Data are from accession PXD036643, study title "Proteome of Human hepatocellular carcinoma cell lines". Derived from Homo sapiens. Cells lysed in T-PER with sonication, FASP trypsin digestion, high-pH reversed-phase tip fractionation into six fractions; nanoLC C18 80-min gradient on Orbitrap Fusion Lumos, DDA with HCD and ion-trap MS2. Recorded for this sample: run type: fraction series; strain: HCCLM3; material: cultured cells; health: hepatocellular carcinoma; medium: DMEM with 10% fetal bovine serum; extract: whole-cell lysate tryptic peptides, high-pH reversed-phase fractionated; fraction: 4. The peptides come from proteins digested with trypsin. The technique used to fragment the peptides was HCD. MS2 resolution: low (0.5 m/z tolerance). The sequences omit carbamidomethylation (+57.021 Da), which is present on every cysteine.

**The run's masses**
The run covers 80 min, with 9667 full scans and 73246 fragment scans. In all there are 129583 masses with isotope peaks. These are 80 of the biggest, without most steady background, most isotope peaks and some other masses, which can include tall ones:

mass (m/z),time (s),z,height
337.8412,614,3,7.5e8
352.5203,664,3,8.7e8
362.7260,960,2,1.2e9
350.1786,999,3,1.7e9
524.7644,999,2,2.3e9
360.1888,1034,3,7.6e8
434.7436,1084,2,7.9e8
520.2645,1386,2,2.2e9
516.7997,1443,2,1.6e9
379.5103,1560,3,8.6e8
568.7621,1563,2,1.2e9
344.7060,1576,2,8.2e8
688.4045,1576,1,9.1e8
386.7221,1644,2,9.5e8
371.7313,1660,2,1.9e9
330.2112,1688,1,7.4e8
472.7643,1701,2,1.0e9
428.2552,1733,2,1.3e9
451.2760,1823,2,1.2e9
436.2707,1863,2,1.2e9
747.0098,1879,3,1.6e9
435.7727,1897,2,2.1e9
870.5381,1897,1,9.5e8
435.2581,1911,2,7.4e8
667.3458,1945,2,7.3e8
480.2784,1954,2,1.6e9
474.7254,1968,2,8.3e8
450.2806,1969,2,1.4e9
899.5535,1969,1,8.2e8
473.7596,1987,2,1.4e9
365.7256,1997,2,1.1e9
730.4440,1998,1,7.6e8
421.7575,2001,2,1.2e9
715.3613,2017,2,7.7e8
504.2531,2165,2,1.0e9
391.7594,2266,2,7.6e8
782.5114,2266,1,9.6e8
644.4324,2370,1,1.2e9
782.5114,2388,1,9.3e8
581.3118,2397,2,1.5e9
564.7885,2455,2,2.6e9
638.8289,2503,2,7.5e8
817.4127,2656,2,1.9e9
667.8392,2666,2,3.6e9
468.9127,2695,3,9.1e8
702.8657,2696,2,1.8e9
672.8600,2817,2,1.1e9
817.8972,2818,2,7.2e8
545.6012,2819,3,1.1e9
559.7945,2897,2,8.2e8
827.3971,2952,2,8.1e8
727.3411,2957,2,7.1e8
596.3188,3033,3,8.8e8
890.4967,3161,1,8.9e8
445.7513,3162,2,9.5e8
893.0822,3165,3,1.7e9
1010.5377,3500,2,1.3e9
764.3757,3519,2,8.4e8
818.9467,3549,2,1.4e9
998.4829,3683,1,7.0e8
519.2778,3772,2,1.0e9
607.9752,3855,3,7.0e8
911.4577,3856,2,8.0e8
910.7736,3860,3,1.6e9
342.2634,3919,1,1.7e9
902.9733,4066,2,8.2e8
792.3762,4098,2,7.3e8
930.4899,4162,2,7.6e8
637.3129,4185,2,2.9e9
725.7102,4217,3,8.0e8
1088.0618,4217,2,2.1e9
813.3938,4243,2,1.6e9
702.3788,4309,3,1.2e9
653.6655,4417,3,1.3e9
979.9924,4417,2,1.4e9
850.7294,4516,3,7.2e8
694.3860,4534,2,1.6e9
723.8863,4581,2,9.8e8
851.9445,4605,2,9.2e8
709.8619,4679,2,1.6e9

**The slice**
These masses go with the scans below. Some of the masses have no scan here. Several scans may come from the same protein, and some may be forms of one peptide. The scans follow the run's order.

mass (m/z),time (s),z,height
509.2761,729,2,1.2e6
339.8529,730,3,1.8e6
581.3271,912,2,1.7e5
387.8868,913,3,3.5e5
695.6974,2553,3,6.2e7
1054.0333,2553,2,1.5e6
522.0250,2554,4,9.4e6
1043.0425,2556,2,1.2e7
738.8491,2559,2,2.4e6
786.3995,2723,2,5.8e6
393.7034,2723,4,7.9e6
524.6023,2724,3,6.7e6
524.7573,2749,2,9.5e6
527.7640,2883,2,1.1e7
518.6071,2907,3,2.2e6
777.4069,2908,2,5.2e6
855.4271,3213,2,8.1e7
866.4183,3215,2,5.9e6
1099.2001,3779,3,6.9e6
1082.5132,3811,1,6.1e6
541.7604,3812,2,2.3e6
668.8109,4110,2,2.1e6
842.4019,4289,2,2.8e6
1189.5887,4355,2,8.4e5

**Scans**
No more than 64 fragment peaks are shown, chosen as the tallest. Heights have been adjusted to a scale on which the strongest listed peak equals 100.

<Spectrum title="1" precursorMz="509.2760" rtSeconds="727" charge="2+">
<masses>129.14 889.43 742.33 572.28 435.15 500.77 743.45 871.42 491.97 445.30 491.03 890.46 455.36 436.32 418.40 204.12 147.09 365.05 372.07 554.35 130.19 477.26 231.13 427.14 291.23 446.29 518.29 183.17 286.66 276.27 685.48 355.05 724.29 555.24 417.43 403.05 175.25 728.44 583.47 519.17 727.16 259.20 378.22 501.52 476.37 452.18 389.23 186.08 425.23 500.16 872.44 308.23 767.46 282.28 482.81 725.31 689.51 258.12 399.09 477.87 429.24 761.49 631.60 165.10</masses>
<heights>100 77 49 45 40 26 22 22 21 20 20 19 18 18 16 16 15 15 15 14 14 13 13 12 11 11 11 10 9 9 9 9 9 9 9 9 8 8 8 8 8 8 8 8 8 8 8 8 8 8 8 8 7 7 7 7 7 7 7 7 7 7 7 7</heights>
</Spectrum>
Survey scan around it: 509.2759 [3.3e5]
Call: KFGLHGSSGK
Estimated confidence: almost certain, 99%
From: a variant or close relative of Exocyst complex component 1 (EXOC1, Q9NV70)
Fragment ions:
147.09	y1
204.12	y2
291.23	y3
378.22	y4
435.15	y5
572.28	y6
286.66	y6++
685.48	y7
742.33	y8
889.43	y9
445.30	y9++
276.27	b2
446.29	b4
871.42	b9
129.14	y1-H2O
186.08	y2-H2O
258.12	b2-H2O
259.20	b2-NH3
429.24	b4-NH3
500.16	precursor-H2O++
743.45	y8 M+1
890.46	y9 M+1

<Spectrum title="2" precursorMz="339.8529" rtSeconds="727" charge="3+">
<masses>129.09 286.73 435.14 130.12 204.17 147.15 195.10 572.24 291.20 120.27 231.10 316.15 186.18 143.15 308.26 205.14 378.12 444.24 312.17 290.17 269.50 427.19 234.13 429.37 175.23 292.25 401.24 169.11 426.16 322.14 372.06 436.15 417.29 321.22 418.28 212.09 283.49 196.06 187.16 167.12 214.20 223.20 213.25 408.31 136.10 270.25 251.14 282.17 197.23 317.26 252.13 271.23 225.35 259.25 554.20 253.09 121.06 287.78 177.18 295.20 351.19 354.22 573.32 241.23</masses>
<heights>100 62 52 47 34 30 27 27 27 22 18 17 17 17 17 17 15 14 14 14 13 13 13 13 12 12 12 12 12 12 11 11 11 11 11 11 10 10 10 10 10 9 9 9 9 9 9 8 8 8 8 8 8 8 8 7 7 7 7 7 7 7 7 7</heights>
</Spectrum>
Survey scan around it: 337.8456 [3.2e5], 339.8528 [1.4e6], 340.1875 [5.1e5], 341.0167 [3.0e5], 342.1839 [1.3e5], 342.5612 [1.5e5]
The same neutral mass as scan 1, at another charge and at about the same time. Recurring here: scan 1's y1, y2, y3, y4, y5, y6 and y6++.
Call: KFGLHGSSGK
Estimated confidence: almost certain, 99%
From: a variant or close relative of Exocyst complex component 1 (EXOC1, Q9NV70)
Fragment ions:
147.15	y1
204.17	y2
291.20	y3
378.12	y4
435.14	y5
572.24	y6
286.73	y6++
167.12	b3++
129.09	y1-H2O
316.15	b3-NH3
436.15	y5 M+1
573.32	y6 M+1

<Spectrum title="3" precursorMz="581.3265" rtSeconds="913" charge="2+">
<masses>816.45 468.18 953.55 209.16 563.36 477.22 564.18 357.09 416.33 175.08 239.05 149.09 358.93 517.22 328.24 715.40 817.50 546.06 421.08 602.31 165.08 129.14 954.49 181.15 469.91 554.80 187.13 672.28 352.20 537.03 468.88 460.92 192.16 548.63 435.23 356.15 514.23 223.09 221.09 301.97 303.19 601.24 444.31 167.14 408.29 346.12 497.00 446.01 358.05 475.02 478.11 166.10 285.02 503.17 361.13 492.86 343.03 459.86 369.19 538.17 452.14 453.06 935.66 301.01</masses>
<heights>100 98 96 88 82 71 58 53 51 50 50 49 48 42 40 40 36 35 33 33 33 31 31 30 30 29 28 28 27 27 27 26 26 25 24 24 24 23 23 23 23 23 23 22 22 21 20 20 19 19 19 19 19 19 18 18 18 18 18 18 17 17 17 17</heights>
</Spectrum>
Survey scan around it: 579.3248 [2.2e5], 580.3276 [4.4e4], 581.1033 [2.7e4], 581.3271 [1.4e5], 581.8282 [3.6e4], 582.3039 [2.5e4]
Call: AHHTLADLKR
Estimated confidence: almost certain, 99%
From: Protein phosphatase 1 regulatory subunit 16A (PPP1R16A, Q96I34)
Fragment ions:
175.08	y1
303.19	y2
416.33	y3
602.31	y5
715.40	y6
816.45	y7
953.55	y8
477.22	y8++
546.06	y9++
209.16	b2
346.12	b3
514.23	y4-NH3
181.15	a2
817.50	y7 M+1
954.49	y8 M+1

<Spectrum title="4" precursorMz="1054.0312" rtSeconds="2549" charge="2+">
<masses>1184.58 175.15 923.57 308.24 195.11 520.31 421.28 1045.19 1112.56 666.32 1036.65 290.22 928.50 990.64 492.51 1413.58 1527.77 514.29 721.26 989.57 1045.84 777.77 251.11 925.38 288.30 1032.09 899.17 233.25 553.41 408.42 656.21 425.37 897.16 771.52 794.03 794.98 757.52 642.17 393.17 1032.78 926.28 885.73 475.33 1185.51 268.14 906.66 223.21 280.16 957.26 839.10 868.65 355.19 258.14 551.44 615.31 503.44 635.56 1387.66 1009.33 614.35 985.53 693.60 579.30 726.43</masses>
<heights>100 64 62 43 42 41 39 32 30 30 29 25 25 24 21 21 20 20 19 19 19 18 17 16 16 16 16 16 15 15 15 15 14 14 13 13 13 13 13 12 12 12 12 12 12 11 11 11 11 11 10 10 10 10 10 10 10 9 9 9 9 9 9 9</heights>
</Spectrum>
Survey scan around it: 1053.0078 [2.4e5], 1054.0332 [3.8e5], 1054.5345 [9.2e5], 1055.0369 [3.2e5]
Call: HGLLVPNNTTDQELQHIR with a sodium ion in place of a proton (+21.982 Da); the site is not settled
Estimated confidence: highly likely, 90%
From: Eukaryotic translation initiation factor 6 (EIF6, P56537)
Fragment ions:
175.15	y1
288.30	y2
425.37	y3
553.41	y4
666.32	y5
923.57	y7
957.26	y16++
985.53	y17++
195.11	b2
308.24	b3
421.28	b4
520.31	b5
1184.58	b11
290.22	b3-H2O
928.50	b9-H2O
280.16	a3
1045.19	precursor-H2O++
1185.51	b11 M+1

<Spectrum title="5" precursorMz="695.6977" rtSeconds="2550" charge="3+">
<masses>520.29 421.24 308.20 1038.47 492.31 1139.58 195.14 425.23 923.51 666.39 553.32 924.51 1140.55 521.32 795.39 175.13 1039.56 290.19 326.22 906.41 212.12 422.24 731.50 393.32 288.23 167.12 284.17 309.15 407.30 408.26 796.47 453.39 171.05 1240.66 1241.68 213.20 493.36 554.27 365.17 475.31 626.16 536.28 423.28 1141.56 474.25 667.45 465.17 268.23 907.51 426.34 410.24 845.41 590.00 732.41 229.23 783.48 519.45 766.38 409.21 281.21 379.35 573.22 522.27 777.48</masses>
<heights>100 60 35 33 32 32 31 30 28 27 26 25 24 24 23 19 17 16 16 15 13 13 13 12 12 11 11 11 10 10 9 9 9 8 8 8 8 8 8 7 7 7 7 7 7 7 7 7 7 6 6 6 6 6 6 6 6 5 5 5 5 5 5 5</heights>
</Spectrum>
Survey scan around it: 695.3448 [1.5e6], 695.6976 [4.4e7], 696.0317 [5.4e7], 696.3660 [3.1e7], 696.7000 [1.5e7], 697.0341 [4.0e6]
Against scan 4, this peptide measures about 21.98 Da lighter. The peaks in common include scan 4's b4, b5, y1, y2, y3, y4, y5 and y7.
Call: HGLLVPNNTTDQELQHIR
Estimated confidence: almost certain, 99%
From: Eukaryotic translation initiation factor 6 (EIF6, P56537)
Fragment ions:
175.13	y1
288.23	y2
425.23	y3
553.32	y4
666.39	y5
795.39	y6
923.51	y7
1038.47	y8
1139.58	y9
1240.66	y10
783.48	y13++
195.14	b2
308.20	b3
421.24	b4
520.29	b5
731.50	b7
845.41	b8
474.25	b9++
407.30	y3-H2O
536.28	y4-NH3
777.48	y6-H2O
906.41	y7-NH3
290.19	b3-H2O
167.12	a2
492.31	a5
422.24	b4 M+1
426.34	y3 M+1
521.32	b5 M+1
554.27	y4 M+1
667.45	y5 M+1
732.41	b7 M+1
796.47	y6 M+1
907.51	y7-NH3 M+1
1039.56	y8 M+1
1140.55	y9 M+1

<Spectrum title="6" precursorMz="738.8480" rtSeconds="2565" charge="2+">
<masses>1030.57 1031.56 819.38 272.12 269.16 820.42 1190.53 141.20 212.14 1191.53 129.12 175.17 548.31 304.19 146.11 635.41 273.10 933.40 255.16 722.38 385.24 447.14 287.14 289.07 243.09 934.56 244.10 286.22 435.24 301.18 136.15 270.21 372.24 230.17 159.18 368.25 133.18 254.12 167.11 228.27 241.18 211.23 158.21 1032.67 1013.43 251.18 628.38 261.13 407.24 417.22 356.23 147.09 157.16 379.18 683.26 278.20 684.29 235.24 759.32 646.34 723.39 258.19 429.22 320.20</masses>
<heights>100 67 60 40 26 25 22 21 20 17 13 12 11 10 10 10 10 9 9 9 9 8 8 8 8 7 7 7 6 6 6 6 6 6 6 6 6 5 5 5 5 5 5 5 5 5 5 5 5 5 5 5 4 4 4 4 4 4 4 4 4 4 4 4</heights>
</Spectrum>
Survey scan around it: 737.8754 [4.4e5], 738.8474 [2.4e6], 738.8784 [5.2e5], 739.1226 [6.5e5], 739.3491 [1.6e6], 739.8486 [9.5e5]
Call: GTQCPNPSSYIPR
Estimated confidence: almost certain, 99%
From: UDP-glucuronosyltransferase 1A3 (UGT1A3, P35503) (or a close relative)
Fragment ions:
175.17	y1
272.12	y2
385.24	y3
548.31	y4
635.41	y5
722.38	y6
819.38	y7
933.40	y8
1030.57	y9
1190.53	y10
159.18	b2
287.14	b3
447.14	b4
157.16	y1-H2O
254.12	y2-H2O
255.16	y2-NH3
368.25	y3-NH3
1013.43	y9-NH3
141.20	b2-H2O
269.16	b3-H2O
429.22	b4-H2O
136.15	Imm-Y
723.39	y6 M+1
820.42	y7 M+1
934.56	y8 M+1
1031.56	y9 M+1
1191.53	y10 M+1

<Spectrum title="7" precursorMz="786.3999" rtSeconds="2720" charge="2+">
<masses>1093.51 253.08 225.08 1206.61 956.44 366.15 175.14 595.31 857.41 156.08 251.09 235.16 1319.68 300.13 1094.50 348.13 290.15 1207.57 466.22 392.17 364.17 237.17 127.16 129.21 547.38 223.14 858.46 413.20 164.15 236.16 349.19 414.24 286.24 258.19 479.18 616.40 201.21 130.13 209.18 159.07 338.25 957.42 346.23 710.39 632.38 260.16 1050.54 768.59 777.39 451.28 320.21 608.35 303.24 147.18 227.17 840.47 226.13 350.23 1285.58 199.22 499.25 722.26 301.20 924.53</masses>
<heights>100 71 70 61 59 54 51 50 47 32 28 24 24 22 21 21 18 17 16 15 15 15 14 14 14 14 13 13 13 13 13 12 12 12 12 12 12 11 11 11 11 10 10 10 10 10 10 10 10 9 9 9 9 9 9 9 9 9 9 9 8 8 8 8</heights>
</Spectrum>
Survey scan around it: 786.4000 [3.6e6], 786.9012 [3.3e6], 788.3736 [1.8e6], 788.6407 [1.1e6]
Call: N[Deamidated]HLLHVFDEYKR
Estimated confidence: highly likely, 90%
From: Annexin A4 (ANXA4, P09525)
Fragment ions:
175.14	y1
303.24	y2
466.22	y3
595.31	y4
710.39	y5
857.41	y6
956.44	y7
1093.51	y8
547.38	y8++
1206.61	y9
1319.68	y10
253.08	b2
366.15	b3
479.18	b4
616.40	b5
235.16	b2-H2O
348.13	b3-H2O
225.08	a2
338.25	a3
451.28	a4
777.39	precursor-H2O++
858.46	y6 M+1
957.42	y7 M+1
1094.50	y8 M+1
1207.57	y9 M+1

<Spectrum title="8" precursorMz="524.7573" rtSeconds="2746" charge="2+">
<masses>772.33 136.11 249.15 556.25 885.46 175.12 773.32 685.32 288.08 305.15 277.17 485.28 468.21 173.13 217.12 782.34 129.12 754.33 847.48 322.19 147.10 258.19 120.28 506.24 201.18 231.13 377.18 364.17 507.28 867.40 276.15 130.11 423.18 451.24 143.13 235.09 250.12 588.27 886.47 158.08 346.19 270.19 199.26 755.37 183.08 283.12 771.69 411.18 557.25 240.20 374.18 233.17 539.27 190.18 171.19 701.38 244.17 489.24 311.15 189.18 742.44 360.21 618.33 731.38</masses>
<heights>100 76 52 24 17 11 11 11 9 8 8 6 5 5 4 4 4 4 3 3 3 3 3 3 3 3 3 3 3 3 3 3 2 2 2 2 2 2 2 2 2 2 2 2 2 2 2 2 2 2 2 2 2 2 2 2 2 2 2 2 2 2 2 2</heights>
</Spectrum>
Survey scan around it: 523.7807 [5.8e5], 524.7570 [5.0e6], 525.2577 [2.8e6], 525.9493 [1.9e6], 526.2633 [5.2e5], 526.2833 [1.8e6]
Call: YLSEAYFR
Estimated confidence: almost certain, 99%
From: Sulfide:quinone oxidoreductase, mitochondrial (SQOR, Q9Y6N5)
Fragment ions:
175.12	y1
322.19	y2
485.28	y3
556.25	y4
685.32	y5
772.33	y6
885.46	y7
277.17	b2
364.17	b3
158.08	y1-NH3
305.15	y2-NH3
468.21	y3-NH3
754.33	y6-H2O
867.40	y7-H2O
346.19	b3-H2O
249.15	a2
557.25	y4 M+1
773.32	y6 M+1
886.47	y7 M+1

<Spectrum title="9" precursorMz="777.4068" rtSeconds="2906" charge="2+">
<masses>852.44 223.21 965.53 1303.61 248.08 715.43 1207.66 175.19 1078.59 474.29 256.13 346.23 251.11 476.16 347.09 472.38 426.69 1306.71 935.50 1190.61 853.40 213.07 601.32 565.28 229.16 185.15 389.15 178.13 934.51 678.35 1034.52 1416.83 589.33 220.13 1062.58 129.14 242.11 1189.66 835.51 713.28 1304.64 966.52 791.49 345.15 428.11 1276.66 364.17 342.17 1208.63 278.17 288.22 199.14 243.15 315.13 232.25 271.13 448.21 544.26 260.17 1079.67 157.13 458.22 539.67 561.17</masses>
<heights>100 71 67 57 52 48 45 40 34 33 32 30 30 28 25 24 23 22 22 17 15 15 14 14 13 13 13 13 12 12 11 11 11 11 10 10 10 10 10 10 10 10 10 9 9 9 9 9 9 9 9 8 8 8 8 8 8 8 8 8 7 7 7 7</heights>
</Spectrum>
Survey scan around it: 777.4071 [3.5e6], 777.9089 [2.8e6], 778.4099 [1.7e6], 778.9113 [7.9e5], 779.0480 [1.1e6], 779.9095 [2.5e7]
Call: SCVELLHNEALIR
Estimated confidence: almost certain, 99%
From: UDP-glucuronosyltransferase 1A3 (UGT1A3, P35503) (or a close relative)
Fragment ions:
175.19	y1
288.22	y2
472.38	y4
601.32	y5
715.43	y6
852.44	y7
426.69	y7++
965.53	y8
1078.59	y9
539.67	y9++
1207.66	y10
1306.71	y11
248.08	b2
347.09	b3
476.16	b4
589.33	b5
157.13	y1-H2O
271.13	y2-NH3
835.51	y7-NH3
474.29	y8-H2O++
1189.66	y10-H2O
1190.61	y10-NH3
458.22	b4-H2O
935.50	b8-H2O
220.13	a2
448.21	a4
561.17	a5
853.40	y7 M+1
966.52	y8 M+1
1079.67	y9 M+1
1208.63	y10 M+1

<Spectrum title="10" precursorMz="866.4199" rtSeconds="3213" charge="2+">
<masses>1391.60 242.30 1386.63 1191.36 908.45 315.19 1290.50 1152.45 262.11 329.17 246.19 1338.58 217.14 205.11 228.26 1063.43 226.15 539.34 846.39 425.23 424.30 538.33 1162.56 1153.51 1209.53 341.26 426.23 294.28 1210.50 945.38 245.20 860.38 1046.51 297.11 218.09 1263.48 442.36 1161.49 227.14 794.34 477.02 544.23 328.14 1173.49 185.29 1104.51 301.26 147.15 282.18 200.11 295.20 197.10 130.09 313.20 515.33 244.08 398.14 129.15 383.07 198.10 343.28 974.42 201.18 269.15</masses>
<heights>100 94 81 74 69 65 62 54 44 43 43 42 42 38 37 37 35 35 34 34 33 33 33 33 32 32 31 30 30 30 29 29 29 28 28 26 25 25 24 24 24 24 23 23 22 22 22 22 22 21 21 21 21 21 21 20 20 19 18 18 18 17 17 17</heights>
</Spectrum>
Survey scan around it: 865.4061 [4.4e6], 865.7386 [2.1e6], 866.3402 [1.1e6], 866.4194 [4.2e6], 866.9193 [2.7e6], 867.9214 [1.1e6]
Call: GALVTVGQLSCYDQAK with a sodium ion in place of a proton (+21.982 Da); the site is not settled
Estimated confidence: highly likely, 90%
From: Mitochondrial dicarboxylate carrier (SLC25A10, Q9UBX3)
Fragment ions:
147.15	y1
218.09	y2
1191.36	y10
1290.50	y11
1391.60	y12
341.26	b4
442.36	b5
1386.63	b13
130.09	y1-NH3
200.11	y2-H2O
328.14	y3-H2O
329.17	y3-NH3
1173.49	y10-H2O
424.30	b5-H2O
908.45	b10-H2O
313.20	a4
129.15	b2 or y1-H2O

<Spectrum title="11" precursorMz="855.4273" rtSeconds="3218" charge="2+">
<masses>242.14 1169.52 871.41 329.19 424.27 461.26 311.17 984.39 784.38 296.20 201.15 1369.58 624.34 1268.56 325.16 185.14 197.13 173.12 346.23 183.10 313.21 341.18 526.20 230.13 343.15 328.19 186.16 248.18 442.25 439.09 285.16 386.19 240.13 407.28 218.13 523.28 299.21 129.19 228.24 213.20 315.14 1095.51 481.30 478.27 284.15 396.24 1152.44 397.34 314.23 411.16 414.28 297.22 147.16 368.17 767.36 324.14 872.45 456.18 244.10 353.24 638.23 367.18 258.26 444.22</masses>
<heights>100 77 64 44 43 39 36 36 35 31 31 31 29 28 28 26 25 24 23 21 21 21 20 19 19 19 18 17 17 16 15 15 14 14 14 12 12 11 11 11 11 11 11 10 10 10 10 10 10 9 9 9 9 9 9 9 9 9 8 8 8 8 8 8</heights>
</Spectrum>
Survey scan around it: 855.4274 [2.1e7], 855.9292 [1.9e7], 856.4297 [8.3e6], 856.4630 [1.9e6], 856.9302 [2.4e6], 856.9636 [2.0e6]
Relative to scan 10, this peptide measures about 21.99 Da lighter. The peaks in common include that scan's b4, b5, y1 and y2. Moved by the same mass: scan 10's y10 to 1169.52, y11 to 1268.56, y12 to 1369.58.
Call: GALVTVGQLSCYDQAK
Estimated confidence: almost certain, 99%
From: Mitochondrial dicarboxylate carrier (SLC25A10, Q9UBX3)
Fragment ions:
147.16	y1
218.13	y2
346.23	y3
461.26	y4
624.34	y5
784.38	y6
871.41	y7
984.39	y8
1169.52	y10
1268.56	y11
1369.58	y12
242.14	b3
341.18	b4
442.25	b5
201.15	y2-NH3
328.19	y3-H2O
329.19	y3-NH3
444.22	y4-NH3
767.36	y6-NH3
1095.51	y9-NH3
424.27	b5-H2O
523.28	b6-H2O
313.21	a4
414.28	a5
129.19	b2 or y1-H2O
872.45	y7 M+1

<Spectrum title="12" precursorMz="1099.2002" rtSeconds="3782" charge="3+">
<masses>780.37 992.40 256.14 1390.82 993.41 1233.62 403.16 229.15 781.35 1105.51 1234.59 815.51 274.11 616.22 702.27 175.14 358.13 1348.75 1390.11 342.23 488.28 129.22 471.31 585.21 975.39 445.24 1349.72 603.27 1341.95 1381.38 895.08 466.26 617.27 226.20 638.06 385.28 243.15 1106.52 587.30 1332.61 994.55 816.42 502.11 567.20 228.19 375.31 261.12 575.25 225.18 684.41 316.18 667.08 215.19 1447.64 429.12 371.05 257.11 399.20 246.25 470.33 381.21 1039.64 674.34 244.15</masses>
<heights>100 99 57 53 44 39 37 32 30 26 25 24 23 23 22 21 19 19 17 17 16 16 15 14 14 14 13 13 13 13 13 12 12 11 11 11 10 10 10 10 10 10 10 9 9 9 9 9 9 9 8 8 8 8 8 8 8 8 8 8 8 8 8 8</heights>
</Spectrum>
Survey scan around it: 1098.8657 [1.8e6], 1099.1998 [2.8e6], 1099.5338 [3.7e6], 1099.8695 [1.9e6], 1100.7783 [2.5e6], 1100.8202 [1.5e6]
Call: SSVELPPYSGTVLCGTQAVDKLPDGQEYQR selected as M+1
Estimated confidence: highly likely, 90%
From: Ubiquitin carboxyl-terminal hydrolase 10 (USP10, Q14694)
Fragment ions:
175.14	y1
466.26	y3
780.37	y6
992.40	y8
1105.51	y9
1233.62	y10
1348.75	y11
1447.64	y12
1039.64	y18++
895.08	y24+++
1390.11	y25++
274.11	b3
403.16	b4
975.39	y8-NH3
1332.61	y24-H2O++
1381.38	y25-H2O++
256.14	b3-H2O
246.25	a3
488.28	a5
1341.95	y24++ or b26-H2O++
781.35	y6 M+1
993.41	y8 M+1
1106.52	y9 M+1
1234.59	y10 M+1
1349.72	y11 M+1

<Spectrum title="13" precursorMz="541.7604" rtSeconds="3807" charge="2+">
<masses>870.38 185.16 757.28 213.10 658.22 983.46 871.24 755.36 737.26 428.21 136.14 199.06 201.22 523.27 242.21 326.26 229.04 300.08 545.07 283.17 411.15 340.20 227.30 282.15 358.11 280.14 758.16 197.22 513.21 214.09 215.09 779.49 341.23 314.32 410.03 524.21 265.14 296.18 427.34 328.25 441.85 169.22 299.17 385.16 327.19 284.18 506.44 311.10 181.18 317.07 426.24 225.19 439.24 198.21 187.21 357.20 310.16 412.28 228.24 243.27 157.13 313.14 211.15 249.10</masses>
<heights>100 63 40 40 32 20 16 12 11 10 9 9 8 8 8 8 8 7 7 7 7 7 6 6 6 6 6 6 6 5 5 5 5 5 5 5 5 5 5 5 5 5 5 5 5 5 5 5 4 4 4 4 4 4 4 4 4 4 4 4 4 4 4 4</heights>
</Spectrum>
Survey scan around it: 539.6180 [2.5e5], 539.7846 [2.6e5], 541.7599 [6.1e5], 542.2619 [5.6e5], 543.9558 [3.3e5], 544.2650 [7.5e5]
Call: VLLVLCGGDD and a sodium ion in place of a proton (+21.982 Da), position not fixed by the fragments
Estimated confidence: highly likely, 90%
From: Annexin A4 (ANXA4, P09525)
Fragment ions:
385.16	y4
545.07	y5
658.22	y6
757.28	y7
870.38	y8
983.46	y9
213.10	b2
326.26	b3
755.36	b7
310.16	y3-H2O
185.16	a2
758.16	y7 M+1
871.24	y8 M+1

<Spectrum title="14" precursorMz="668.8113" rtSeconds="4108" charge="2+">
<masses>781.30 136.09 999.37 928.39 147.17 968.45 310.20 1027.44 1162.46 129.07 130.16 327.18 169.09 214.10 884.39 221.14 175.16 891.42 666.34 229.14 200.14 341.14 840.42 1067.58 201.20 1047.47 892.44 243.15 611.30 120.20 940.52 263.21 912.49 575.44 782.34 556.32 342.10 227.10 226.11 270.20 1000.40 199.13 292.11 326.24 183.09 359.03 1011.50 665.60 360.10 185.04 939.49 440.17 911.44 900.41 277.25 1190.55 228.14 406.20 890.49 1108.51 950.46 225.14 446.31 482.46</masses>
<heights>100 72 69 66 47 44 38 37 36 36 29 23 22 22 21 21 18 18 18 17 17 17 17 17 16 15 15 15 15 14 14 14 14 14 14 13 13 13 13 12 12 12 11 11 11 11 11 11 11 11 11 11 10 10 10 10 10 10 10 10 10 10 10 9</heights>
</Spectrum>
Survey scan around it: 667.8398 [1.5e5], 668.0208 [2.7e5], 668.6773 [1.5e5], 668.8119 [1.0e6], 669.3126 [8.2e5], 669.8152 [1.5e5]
Call: DGPVGFADFVYK plus a sodium ion in place of a proton (+21.982 Da), site not determined
Estimated confidence: highly likely, 90%
From: Exportin-T (XPOT, O43592)
Fragment ions:
147.17	y1
310.20	y2
556.32	y4
911.44	y7
968.45	y8
1067.58	y9
611.30	y11++
270.20	b3
781.30	b8
928.39	b9
1027.44	b10
1190.55	b11
129.07	y1-H2O
292.11	y2-H2O
950.46	y8-H2O
341.14	a4
900.41	a9
120.20	Imm-F
136.09	Imm-Y
782.34	b8 M+1

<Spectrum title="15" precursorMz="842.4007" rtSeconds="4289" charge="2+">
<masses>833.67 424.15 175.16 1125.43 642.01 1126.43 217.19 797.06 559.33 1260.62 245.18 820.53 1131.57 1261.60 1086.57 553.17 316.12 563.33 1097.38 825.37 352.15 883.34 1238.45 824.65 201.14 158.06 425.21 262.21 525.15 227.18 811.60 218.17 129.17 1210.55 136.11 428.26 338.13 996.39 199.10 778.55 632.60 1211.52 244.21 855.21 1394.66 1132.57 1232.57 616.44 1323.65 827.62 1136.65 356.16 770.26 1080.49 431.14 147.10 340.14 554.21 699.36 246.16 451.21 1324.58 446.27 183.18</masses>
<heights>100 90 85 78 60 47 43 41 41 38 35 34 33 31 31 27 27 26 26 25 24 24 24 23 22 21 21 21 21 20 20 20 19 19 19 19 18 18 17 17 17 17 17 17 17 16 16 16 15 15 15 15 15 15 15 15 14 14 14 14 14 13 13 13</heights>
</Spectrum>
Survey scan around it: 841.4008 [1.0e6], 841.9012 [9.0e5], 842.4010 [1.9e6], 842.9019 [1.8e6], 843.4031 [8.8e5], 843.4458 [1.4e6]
Call: GAGTDEGCLIEILASR with a sodium ion in place of a proton (+21.982 Da) (unlocalised)
Estimated confidence: highly likely, 90%
From: Annexin A4 (ANXA4, P09525)
Fragment ions:
175.16	y1
262.21	y2
446.27	y4
559.33	y5
1131.57	y10
1260.62	y11
699.36	y12++
778.55	y14++
129.17	b2
424.15	b5
553.17	b6
770.26	b8
883.34	b9
996.39	b10
1125.43	b11
1238.45	b12
244.21	y2-H2O
316.12	y3-NH3
428.26	y4-H2O
525.15	a6
1210.55	a12
1323.65	a13
1394.66	a14
158.06	a3 or y1-NH3
833.67	precursor-H2O++
425.21	b5 M+1
1126.43	b11 M+1
1132.57	y10 M+1
1261.60	y11 M+1

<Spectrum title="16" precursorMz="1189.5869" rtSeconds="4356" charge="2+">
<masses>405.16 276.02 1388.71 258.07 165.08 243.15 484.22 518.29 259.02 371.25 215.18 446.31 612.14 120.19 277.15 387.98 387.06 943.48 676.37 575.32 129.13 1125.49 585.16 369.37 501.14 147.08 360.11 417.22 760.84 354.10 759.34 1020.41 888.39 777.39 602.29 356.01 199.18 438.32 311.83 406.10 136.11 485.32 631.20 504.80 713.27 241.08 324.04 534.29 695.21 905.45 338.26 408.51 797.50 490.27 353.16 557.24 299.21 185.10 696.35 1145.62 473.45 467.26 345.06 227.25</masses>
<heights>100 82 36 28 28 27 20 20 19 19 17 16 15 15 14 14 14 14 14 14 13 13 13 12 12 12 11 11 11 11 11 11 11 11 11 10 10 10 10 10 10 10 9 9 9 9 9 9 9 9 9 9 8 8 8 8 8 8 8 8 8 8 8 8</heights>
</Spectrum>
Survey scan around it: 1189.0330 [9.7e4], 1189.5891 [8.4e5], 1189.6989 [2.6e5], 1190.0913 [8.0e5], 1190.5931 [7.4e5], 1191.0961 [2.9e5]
Call: FQEILEETPSALDQTTEWIK
Estimated confidence: almost certain, 99%
From: T-complex protein 11-like protein 2 (TCP11L2, Q8N4U5)
Fragment ions:
147.08	y1
446.31	y3
575.32	y4
676.37	y5
777.39	y6
905.45	y7
1020.41	y8
1388.71	y12
276.02	b2
405.16	b3
518.29	b4
631.20	b5
129.13	y1-H2O
243.15	y2-NH3
258.07	b2-H2O
501.14	b4-NH3
490.27	a4
406.10	b3 M+1

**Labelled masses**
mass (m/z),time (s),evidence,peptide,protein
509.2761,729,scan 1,KFGLHGSSGK,a variant or close relative of EXOC1
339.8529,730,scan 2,KFGLHGSSGK,a variant or close relative of EXOC1
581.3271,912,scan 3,AHHTLADLKR,PPP1R16A
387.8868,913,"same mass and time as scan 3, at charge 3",AHHTLADLKR,PPP1R16A
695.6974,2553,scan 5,HGLLVPNNTTDQELQHIR,EIF6
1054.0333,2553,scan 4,"HGLLVPNNTTDQELQHIR plus a sodium ion in place of a proton (+21.982 Da), site not determined",EIF6
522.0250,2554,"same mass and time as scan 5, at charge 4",HGLLVPNNTTDQELQHIR,EIF6
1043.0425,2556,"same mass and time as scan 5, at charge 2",HGLLVPNNTTDQELQHIR,EIF6
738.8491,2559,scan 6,GTQCPNPSSYIPR,UGT1A3 (or a close relative)
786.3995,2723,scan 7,N[Deamidated]HLLHVFDEYKR,ANXA4
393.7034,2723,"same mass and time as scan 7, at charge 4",N[Deamidated]HLLHVFDEYKR,ANXA4
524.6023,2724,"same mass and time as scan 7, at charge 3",N[Deamidated]HLLHVFDEYKR,ANXA4
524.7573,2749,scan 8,YLSEAYFR,SQOR
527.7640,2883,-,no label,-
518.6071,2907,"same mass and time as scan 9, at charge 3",SCVELLHNEALIR,UGT1A3 (or a close relative)
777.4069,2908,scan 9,SCVELLHNEALIR,UGT1A3 (or a close relative)
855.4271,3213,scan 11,GALVTVGQLSCYDQAK,SLC25A10
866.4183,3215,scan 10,"GALVTVGQLSCYDQAK plus a sodium ion in place of a proton (+21.982 Da), site not determined",SLC25A10
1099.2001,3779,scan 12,SSVELPPYSGTVLCGTQAVDKLPDGQEYQR selected as M+1,USP10
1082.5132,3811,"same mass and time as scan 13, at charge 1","VLLVLCGGDD plus a sodium ion in place of a proton (+21.982 Da), site not determined",ANXA4
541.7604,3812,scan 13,VLLVLCGGDD with a sodium ion in place of a proton (+21.982 Da) (unlocalised),ANXA4
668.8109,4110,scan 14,DGPVGFADFVYK with a sodium ion in place of a proton (+21.982 Da) (unlocalised),XPOT
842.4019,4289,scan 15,"GAGTDEGCLIEILASR and a sodium ion in place of a proton (+21.982 Da), position not fixed by the fragments",ANXA4
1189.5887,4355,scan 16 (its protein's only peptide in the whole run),FQEILEETPSALDQTTEWIK,TCP11L2 (rests on one peptide)

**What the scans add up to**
- Scans 6 and 9: 2 peptides of UDP-glucuronosyltransferase 1A3 (UGT1A3, P35503). These scans cover residues 127-139 and 184-196 of its 534 residues. Each could also come from a close relative.
- Scans 7, 13 and 15: 3 peptides of Annexin A4 (ANXA4, P09525). These scans cover residues 101-116, 203-214 and 310-319 of its 319 residues.